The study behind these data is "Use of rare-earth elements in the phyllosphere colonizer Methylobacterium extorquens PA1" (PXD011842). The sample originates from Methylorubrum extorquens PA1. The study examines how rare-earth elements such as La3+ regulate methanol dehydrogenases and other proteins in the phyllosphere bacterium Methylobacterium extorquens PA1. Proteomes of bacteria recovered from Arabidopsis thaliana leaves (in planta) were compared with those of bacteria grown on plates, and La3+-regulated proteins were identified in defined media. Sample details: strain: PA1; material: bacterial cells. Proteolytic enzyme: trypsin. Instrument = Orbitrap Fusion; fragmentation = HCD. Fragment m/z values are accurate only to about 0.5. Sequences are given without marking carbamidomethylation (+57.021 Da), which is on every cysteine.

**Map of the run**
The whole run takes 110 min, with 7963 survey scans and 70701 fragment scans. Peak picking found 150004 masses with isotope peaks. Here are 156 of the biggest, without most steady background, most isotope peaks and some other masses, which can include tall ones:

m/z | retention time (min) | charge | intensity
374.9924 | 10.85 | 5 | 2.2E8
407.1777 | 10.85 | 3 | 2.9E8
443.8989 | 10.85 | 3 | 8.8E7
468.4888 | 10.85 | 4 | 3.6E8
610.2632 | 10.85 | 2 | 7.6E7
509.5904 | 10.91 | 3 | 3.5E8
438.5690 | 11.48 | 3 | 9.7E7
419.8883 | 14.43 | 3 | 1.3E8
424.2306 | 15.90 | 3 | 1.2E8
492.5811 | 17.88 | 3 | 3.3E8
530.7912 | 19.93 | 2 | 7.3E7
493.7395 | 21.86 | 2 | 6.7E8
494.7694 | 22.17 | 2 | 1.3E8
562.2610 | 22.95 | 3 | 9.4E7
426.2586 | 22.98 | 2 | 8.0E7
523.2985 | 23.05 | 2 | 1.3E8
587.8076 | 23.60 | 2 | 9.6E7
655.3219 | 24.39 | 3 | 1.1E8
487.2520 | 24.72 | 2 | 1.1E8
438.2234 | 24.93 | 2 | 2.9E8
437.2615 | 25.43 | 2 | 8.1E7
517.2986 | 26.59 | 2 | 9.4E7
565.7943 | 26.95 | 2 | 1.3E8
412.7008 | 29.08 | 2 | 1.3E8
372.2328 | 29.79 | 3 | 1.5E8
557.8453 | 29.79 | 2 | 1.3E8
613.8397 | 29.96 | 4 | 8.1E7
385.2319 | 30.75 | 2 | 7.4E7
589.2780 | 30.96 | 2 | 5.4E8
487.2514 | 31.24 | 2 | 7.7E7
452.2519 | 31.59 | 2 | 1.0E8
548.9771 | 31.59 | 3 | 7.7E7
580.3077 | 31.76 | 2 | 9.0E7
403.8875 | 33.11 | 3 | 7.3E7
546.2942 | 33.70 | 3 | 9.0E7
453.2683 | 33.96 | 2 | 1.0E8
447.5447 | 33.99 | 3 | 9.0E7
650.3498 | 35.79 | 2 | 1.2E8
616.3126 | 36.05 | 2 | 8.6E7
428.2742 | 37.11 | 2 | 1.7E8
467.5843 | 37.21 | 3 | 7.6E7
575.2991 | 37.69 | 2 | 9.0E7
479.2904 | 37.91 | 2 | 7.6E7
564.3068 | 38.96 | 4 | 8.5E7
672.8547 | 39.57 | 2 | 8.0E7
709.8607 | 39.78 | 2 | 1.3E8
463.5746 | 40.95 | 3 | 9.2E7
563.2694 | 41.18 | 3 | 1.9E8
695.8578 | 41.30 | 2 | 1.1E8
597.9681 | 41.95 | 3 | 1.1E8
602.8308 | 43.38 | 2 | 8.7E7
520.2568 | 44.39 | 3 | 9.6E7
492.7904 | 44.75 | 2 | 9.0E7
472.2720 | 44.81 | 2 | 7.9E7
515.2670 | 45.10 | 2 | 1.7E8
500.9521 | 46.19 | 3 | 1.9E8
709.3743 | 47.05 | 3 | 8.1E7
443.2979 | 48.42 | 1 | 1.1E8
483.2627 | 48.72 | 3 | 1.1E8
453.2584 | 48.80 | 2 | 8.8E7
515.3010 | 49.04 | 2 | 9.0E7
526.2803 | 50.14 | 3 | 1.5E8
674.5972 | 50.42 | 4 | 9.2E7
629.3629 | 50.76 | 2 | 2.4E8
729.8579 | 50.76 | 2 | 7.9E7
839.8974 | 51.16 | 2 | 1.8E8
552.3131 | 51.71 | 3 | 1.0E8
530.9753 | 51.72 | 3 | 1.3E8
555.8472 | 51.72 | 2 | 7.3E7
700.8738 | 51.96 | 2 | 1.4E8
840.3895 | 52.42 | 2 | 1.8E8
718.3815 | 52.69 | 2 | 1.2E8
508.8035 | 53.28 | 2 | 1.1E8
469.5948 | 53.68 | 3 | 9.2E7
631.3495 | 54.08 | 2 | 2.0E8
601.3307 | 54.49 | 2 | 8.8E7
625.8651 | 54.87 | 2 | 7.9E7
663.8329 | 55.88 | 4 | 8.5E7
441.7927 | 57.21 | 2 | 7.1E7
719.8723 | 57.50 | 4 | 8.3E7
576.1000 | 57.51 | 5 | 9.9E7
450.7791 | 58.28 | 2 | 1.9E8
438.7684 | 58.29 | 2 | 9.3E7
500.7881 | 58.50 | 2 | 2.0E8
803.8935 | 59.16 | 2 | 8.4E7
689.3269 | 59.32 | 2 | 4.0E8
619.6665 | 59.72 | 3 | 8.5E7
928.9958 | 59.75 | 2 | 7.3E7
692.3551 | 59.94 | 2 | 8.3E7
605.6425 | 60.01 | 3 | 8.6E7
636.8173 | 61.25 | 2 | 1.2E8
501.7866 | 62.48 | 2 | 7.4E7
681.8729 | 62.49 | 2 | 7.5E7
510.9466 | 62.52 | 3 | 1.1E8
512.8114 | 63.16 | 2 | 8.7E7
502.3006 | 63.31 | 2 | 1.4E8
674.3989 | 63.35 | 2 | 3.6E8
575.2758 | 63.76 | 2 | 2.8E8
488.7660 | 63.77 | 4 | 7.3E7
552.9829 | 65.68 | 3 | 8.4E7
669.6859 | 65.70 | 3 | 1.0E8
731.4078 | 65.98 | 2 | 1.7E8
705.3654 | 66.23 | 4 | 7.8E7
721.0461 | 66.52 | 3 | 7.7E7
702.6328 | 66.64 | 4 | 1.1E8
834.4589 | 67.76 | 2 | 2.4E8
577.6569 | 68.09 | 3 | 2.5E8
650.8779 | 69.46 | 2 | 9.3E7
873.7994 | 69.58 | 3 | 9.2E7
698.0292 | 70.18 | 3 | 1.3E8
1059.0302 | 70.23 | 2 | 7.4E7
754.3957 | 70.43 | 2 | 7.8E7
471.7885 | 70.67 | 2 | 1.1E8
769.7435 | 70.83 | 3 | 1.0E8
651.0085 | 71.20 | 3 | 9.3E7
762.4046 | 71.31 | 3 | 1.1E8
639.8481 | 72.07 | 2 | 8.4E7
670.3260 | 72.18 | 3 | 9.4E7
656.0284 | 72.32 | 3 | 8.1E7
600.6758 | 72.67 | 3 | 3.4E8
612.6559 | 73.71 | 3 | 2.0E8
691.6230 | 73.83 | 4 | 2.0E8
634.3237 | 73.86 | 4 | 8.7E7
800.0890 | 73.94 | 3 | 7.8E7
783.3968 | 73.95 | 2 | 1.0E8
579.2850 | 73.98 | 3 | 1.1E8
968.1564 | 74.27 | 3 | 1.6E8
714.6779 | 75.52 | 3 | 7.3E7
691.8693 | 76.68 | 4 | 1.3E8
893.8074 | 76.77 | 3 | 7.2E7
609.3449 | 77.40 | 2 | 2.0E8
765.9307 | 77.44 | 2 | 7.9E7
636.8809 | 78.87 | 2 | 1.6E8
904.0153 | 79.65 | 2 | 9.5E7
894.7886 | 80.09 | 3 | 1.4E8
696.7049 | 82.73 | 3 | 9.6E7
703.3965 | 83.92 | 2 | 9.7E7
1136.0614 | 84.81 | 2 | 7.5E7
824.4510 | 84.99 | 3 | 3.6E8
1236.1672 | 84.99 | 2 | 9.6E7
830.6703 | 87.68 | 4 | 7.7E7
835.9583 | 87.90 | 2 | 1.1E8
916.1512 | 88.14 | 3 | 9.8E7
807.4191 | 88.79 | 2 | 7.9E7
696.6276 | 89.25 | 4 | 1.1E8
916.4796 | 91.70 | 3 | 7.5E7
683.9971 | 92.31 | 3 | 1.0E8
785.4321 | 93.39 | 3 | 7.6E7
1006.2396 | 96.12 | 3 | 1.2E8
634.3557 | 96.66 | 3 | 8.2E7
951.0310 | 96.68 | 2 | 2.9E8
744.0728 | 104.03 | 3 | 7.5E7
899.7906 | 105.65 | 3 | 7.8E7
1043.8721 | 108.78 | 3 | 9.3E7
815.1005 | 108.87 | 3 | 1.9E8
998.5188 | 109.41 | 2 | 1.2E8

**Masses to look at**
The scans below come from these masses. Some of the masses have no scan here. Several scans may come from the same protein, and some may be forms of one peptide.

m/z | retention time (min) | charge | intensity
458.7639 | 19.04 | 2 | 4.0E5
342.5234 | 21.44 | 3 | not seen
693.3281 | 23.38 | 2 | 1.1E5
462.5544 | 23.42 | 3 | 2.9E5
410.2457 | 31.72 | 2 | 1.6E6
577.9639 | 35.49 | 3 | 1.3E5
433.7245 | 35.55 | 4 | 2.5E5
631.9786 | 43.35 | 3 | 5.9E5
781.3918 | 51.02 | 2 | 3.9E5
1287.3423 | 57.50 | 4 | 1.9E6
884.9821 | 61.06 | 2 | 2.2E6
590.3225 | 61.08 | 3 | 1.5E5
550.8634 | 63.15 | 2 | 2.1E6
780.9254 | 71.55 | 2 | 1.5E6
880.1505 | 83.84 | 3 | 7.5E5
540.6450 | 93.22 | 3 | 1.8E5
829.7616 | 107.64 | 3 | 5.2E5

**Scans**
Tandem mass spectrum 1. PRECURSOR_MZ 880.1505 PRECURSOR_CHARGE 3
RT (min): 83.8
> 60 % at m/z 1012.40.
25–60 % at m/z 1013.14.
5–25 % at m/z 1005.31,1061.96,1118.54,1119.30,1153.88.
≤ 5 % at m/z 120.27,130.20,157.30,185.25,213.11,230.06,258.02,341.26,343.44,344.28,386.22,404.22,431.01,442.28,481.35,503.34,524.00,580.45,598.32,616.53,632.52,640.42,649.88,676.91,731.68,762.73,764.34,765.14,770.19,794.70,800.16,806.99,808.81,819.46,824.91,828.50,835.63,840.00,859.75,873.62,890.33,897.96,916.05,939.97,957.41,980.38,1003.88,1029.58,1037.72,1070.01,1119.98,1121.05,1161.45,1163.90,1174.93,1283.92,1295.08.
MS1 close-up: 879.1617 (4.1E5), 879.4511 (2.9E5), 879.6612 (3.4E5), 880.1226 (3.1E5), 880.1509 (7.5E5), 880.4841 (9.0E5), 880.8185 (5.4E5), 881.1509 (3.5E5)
Leading candidate: SSTGALVPMGTLASIRDIAGPQIVQR [0.90]
Protein: Efflux pump membrane transporter (BK022_01270, A0A1S1PAG3, Methylorubrum extorquens)
Labelled peaks: 1012.40 -> y19++; 1061.96 -> y20++; 1153.88 -> y22++; 404.22 -> b5; 616.53 -> b7; 386.22 -> b5-H2O; 598.32 -> b7-H2O

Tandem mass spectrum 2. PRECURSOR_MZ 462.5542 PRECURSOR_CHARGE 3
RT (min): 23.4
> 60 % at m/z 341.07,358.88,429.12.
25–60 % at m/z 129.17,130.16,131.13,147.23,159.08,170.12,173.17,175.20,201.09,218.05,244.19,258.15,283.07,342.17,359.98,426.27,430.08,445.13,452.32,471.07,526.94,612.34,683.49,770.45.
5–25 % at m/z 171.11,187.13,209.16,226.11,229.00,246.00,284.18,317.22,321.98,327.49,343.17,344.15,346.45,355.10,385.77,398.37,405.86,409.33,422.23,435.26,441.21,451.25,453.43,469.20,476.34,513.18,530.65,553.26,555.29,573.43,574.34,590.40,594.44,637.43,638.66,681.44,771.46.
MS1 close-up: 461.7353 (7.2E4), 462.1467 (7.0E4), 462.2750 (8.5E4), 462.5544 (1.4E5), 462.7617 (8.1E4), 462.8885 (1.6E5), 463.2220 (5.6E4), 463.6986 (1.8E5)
Leading candidate: NMAEGLSAGEAAHK [0.99]
Protein: Efflux pump membrane transporter (BK022_01270, A0A1S1PAG3, Methylorubrum extorquens)
Labelled peaks: 147.23 -> y1; 284.18 -> y2; 426.27 -> y4; 555.29 -> y5; 612.34 -> y6; 683.49 -> y7; 770.45 -> y8; 385.77 -> y8++; 471.07 -> y10++; 317.22 -> b3; 129.17 -> y1-H2O; 771.46 -> y8 isotope

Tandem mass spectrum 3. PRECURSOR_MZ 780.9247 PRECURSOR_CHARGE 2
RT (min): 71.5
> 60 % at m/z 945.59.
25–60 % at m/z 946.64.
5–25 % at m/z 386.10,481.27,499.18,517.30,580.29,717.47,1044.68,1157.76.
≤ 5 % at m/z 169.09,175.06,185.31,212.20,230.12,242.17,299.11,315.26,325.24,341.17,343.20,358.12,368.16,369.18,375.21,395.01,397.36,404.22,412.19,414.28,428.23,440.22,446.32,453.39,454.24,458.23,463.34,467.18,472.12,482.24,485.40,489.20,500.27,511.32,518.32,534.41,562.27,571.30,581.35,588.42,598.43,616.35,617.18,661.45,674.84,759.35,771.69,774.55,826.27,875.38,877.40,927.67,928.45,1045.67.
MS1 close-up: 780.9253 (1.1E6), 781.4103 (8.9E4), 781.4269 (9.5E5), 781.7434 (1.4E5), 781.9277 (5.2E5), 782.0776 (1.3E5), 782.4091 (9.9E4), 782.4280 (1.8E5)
Leading candidate: SSTGALVPMGTLASIR [0.90]
Protein: Efflux pump membrane transporter (BK022_01270, A0A1S1PAG3, Methylorubrum extorquens)
Labelled peaks: 446.32 -> y4; 717.47 -> y7; 945.59 -> y9; 1044.68 -> y10; 1157.76 -> y11; 404.22 -> b5; 517.30 -> b6; 616.35 -> b7; 315.26 -> b4-H2O; 386.10 -> b5-H2O; 499.18 -> b6-H2O; 598.43 -> b7-H2O; 518.32 -> b6 isotope; 617.18 -> b7 isotope; 946.64 -> y9 isotope; 1045.67 -> y10 isotope

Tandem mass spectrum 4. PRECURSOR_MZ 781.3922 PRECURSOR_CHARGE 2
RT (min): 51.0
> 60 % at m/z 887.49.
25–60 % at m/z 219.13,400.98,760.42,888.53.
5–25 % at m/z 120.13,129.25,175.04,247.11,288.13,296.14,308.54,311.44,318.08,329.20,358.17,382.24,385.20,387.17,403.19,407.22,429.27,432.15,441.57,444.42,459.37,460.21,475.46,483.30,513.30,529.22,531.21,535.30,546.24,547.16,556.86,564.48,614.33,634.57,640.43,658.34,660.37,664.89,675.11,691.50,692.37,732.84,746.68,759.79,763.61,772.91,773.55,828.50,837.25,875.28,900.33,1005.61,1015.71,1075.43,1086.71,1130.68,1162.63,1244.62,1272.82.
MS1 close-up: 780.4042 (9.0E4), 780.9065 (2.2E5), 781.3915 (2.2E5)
Leading candidate: AFVNDQPVGVQTMR [0.99]
Protein: DNA repair protein RecN (recN, A0AAX3W9F3, Methylorubrum extorquens)
Labelled peaks: 175.04 -> y1; 407.22 -> y3; 535.30 -> y4; 634.57 -> y5; 691.50 -> y6; 887.49 -> y8; 444.42 -> y8++; 1015.71 -> y9; 1130.68 -> y10; 1244.62 -> y11; 219.13 -> b2; 318.08 -> b3; 432.15 -> b4; 675.11 -> b6; 288.13 -> y2-H2O; 556.86 -> y10-H2O++; 529.22 -> b5-H2O; 658.34 -> b6-NH3; 120.13 -> imm. F; 692.37 -> y6 isotope; 888.53 -> y8 isotope

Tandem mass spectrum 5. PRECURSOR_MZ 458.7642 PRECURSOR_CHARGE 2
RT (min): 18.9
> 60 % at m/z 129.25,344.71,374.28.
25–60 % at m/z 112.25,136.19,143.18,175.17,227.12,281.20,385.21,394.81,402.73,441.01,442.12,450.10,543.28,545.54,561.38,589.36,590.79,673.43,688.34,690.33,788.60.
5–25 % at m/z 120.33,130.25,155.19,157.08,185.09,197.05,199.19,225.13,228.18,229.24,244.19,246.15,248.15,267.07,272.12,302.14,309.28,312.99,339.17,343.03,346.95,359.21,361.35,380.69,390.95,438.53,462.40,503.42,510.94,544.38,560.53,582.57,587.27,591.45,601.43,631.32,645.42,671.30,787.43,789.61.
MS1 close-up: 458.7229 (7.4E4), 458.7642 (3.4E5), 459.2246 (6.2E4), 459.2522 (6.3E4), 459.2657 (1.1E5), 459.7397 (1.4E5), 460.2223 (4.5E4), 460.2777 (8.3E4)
Leading candidate: IASLGQTAR [0.70]; or VLSGGEKAR [0.10]; or something else [0.20]
Different peptides fit this precursor.
Protein: Bacteriophage tail tape measure C-terminal domain-containing protein (BK022_03675, A0A1S1P9B5, Methylorubrum extorquens), if the peptide is right
Labelled peaks for the first candidate: 175.17 -> y1; 246.15 -> y2; 645.42 -> y6; 185.09 -> b2; 272.12 -> b3; 385.21 -> b4; 442.12 -> b5; 671.30 -> b7; 244.19 -> a3; 157.08 -> a2 or y1-H2O; 450.10 -> precursor-H2O++

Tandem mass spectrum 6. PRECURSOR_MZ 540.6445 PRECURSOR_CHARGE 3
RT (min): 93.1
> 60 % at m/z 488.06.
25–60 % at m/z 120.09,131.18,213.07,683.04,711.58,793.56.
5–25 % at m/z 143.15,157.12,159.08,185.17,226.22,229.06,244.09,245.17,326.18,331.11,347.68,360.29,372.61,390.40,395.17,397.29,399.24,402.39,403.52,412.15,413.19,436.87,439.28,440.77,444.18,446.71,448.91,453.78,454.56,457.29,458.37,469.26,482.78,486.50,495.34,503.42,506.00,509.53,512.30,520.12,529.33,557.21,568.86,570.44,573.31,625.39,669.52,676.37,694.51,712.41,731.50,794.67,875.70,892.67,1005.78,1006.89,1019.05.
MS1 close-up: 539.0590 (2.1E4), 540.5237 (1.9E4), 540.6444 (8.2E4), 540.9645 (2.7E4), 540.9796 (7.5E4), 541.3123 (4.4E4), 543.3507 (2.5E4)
Leading candidate: ASPDLMLVVHLLSPK [0.99]
Protein: Efflux pump membrane transporter (BK022_01270, A0A1S1PAG3, Methylorubrum extorquens)
Labelled peaks: 244.09 -> y2; 331.11 -> y3; 444.18 -> y4; 557.21 -> y5; 694.51 -> y6; 793.56 -> y7; 397.29 -> y7++; 892.67 -> y8; 446.71 -> y8++; 1005.78 -> y9; 503.42 -> y9++; 568.86 -> y10++; 625.39 -> y11++; 683.04 -> y12++; 731.50 -> y13++; 488.06 -> y13+++; 159.08 -> b2; 226.22 -> y2-H2O; 676.37 -> y6-H2O; 131.18 -> a2; 794.67 -> y7 isotope

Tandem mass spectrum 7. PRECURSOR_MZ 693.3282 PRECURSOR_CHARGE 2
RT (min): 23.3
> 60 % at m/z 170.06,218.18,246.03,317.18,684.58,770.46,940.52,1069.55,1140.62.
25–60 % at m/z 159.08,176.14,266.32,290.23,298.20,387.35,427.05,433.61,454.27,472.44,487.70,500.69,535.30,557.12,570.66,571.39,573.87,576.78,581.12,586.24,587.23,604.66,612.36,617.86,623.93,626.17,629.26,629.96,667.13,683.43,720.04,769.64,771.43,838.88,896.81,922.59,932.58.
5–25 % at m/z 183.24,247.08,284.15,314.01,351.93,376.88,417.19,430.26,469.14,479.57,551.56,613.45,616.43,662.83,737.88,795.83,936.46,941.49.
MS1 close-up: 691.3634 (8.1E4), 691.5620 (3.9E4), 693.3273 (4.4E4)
The same neutral mass as scan 2, at another charge and at about the same time. Shared peaks include that scan's b3, y2, y6, y7 and y8.
Leading candidate: NMAEGLSAGEAAHK [0.99]
Protein: Efflux pump membrane transporter (BK022_01270, A0A1S1PAG3, Methylorubrum extorquens)
Labelled peaks: 284.15 -> y2; 612.36 -> y6; 683.43 -> y7; 770.46 -> y8; 940.52 -> y10; 1069.55 -> y11; 535.30 -> y11++; 1140.62 -> y12; 246.03 -> b2; 317.18 -> b3; 616.43 -> b6; 376.88 -> y8-H2O++; 218.18 -> a2; 684.58 -> precursor-H2O++; 613.45 -> y6 isotope; 771.43 -> y8 isotope; 941.49 -> y10 isotope

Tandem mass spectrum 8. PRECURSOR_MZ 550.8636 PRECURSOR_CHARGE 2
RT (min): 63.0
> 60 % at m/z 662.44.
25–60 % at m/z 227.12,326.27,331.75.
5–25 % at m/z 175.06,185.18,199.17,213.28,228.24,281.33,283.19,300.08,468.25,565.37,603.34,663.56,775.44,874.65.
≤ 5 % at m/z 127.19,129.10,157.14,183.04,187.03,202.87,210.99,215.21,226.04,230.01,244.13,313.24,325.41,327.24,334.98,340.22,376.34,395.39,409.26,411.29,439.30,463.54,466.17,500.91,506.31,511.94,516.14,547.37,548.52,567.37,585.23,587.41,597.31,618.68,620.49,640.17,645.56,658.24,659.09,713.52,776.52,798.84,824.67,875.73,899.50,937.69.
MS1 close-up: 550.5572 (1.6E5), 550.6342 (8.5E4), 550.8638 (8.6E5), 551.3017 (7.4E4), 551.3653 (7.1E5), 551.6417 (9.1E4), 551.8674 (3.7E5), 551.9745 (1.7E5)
Leading candidate: IIVIPPPPVR [0.99]
Protein: Efflux pump membrane transporter (BK022_01270, A0A1S1PAG3, Methylorubrum extorquens)
Labelled peaks: 175.06 -> y1; 468.25 -> y4; 565.37 -> y5; 283.19 -> y5++; 662.44 -> y6; 331.75 -> y6++; 775.44 -> y7; 874.65 -> y8; 227.12 -> b2; 326.27 -> b3; 439.30 -> b4; 157.14 -> y1-H2O; 199.17 -> a2; 411.29 -> a4; 663.56 -> y6 isotope; 776.52 -> y7 isotope; 875.73 -> y8 isotope

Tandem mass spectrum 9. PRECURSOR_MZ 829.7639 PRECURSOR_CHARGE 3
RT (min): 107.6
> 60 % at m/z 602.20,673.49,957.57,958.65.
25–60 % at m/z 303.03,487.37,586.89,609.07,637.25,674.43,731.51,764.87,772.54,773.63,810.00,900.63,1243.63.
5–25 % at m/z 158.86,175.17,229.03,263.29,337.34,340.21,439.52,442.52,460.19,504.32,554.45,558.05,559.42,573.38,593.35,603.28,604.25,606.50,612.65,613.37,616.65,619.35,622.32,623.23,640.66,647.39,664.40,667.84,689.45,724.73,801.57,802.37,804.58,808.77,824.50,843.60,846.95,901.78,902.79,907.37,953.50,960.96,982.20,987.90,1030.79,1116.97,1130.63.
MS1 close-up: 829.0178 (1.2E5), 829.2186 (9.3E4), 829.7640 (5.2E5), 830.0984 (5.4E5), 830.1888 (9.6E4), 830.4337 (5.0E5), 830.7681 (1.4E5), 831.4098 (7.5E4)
Leading candidate: GSAPTLIFDEIDTGLGGAVADAIGAR [0.90]
Protein: DNA repair protein RecN (recN, A0AAX3W9F3, Methylorubrum extorquens)
Labelled peaks: 175.17 -> y1; 303.03 -> y3; 487.37 -> y5; 602.20 -> y6; 673.49 -> y7; 337.34 -> y7++; 772.54 -> y8; 843.60 -> y9; 900.63 -> y10; 957.57 -> y11; 622.32 -> b7-H2O; 603.28 -> y6 isotope; 674.43 -> y7 isotope

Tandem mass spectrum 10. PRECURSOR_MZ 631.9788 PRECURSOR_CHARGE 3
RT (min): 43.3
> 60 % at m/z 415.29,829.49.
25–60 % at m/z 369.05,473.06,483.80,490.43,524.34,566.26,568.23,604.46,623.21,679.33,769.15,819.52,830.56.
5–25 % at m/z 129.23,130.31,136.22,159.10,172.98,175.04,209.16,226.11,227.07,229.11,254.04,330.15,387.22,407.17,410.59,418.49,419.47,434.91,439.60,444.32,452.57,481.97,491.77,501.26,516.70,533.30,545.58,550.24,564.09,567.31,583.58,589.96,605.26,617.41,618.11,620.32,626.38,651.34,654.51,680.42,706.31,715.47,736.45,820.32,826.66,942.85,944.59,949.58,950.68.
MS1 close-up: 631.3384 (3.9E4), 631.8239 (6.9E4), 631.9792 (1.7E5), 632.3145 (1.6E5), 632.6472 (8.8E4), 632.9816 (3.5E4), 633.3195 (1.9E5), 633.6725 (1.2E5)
Leading candidate: HAVEELGTLDPQAGEEAK [0.99]
Protein: DNA repair protein RecN (recN, A0AAX3W9F3, Methylorubrum extorquens)
Labelled peaks: 533.30 -> y5; 604.46 -> y6; 829.49 -> y8; 415.29 -> y8++; 944.59 -> y9; 473.06 -> y9++; 209.16 -> b2; 566.26 -> b5; 679.33 -> b6; 736.45 -> b7; 369.05 -> b7++; 819.52 -> b8-H2O; 626.38 -> precursor-H2O+++; 605.26 -> y6 isotope; 680.42 -> b6 isotope; 830.56 -> y8 isotope

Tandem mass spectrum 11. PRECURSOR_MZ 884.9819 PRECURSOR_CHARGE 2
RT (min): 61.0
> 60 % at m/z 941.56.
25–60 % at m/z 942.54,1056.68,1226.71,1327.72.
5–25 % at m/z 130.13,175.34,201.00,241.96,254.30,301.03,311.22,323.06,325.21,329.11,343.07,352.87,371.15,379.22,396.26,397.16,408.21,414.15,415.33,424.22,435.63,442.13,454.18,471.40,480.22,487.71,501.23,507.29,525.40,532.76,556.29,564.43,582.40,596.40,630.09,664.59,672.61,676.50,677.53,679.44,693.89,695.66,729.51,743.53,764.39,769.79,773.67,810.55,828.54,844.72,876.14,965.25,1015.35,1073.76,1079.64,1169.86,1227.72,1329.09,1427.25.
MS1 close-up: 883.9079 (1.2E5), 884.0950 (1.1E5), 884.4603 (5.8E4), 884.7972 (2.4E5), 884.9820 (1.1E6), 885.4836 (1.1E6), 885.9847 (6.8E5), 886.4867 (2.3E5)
Leading candidate: LGATVTGLDPATGNIAAAR [0.99]
Protein: Ubiquinone biosynthesis O-methyltransferase (ubiG, A0A2N9AWW0, Methylorubrum extorquens)
Labelled peaks: 175.34 -> y1; 501.23 -> y5; 672.61 -> y7; 773.67 -> y8; 941.56 -> y10; 471.40 -> y10++; 1056.68 -> y11; 1169.86 -> y12; 1226.71 -> y13; 1327.72 -> y14; 664.59 -> y14++; 764.39 -> y16++; 343.07 -> b4; 442.13 -> b5; 828.54 -> b9; 371.15 -> y4-NH3; 325.21 -> b4-H2O; 424.22 -> b5-H2O; 525.40 -> b6-H2O; 582.40 -> b7-H2O; 695.66 -> b8-H2O; 810.55 -> b9-H2O; 1079.64 -> b12-H2O; 876.14 -> precursor-H2O++; 942.54 -> y10 isotope; 1227.72 -> y13 isotope

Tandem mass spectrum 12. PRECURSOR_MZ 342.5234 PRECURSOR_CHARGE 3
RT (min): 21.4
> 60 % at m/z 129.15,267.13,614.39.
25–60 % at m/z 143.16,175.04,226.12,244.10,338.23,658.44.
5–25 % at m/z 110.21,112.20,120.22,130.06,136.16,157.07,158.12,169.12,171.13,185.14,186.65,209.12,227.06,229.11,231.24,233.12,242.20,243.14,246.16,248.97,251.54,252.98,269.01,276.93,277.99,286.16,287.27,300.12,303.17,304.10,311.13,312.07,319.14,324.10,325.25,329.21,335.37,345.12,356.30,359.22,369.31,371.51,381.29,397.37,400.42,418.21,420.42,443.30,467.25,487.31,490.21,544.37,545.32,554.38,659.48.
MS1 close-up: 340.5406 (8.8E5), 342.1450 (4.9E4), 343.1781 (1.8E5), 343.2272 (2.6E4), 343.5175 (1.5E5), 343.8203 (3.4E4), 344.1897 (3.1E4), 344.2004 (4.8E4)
Leading candidate: unassigned

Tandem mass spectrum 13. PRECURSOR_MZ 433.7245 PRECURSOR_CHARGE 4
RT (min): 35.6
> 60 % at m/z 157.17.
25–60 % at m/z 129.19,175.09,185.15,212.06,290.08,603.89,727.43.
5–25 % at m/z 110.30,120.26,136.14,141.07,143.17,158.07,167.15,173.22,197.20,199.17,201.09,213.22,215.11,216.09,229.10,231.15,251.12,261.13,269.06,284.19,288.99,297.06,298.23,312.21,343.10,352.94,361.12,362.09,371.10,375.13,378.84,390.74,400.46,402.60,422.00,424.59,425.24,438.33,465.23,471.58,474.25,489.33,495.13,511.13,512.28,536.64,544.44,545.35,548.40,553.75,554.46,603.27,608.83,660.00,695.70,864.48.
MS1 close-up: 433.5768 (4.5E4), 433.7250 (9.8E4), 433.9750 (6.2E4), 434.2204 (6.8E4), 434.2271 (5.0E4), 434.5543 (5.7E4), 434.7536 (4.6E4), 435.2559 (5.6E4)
Leading candidate: AIGTALVEIHGQHDDR [0.99]
Protein: DNA repair protein RecN (recN, A0AAX3W9F3, Methylorubrum extorquens)
Labelled peaks: 175.09 -> y1; 290.08 -> y2; 727.43 -> y6; 864.48 -> y7; 489.33 -> y8++; 553.75 -> y9++; 603.27 -> y10++; 660.00 -> y11++; 695.70 -> y12++; 185.15 -> b2; 343.10 -> b4; 167.15 -> b2-H2O; 157.17 -> a2 or y1-H2O

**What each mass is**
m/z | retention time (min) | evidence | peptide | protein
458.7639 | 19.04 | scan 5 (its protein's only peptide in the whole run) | IASLGQTAR (uncertain) | Bacteriophage tail tape measure C-terminal domain-containing protein (A0A1S1P9B5), if the peptide is right (rests on one peptide)
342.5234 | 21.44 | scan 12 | unknown | -
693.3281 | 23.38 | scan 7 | NMAEGLSAGEAAHK | Efflux pump membrane transporter (A0A1S1PAG3)
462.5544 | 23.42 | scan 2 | NMAEGLSAGEAAHK | Efflux pump membrane transporter (A0A1S1PAG3)
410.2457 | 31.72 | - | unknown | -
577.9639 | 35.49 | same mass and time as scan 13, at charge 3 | AIGTALVEIHGQHDDR | recN
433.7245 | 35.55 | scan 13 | AIGTALVEIHGQHDDR | recN
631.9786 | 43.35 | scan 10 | HAVEELGTLDPQAGEEAK | recN
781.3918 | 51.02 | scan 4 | AFVNDQPVGVQTMR | recN
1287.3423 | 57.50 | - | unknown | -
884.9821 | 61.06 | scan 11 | LGATVTGLDPATGNIAAAR | ubiG
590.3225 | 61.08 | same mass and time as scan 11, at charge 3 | LGATVTGLDPATGNIAAAR | ubiG
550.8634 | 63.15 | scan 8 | IIVIPPPPVR | Efflux pump membrane transporter (A0A1S1PAG3)
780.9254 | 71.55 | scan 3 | SSTGALVPMGTLASIR | Efflux pump membrane transporter (A0A1S1PAG3)
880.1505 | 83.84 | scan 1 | SSTGALVPMGTLASIRDIAGPQIVQR | Efflux pump membrane transporter (A0A1S1PAG3)
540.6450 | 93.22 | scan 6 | ASPDLMLVVHLLSPK | Efflux pump membrane transporter (A0A1S1PAG3)
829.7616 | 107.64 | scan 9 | GSAPTLIFDEIDTGLGGAVADAIGAR | recN

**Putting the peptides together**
- Scans 1, 2, 3, 6, 7 and 8: 5 peptides of Efflux pump membrane transporter (BK022_01270, A0A1S1PAG3, Methylorubrum extorquens). These scans cover residues 134-148, 421-434, 672-681 and 801-826 of its 1069 residues.
- Scans 4, 9, 10 and 13: 4 peptides of DNA repair protein RecN (recN, A0AAX3W9F3, Methylorubrum extorquens). These scans cover residues 105-134, 192-209 and 450-475 of its 566 residues.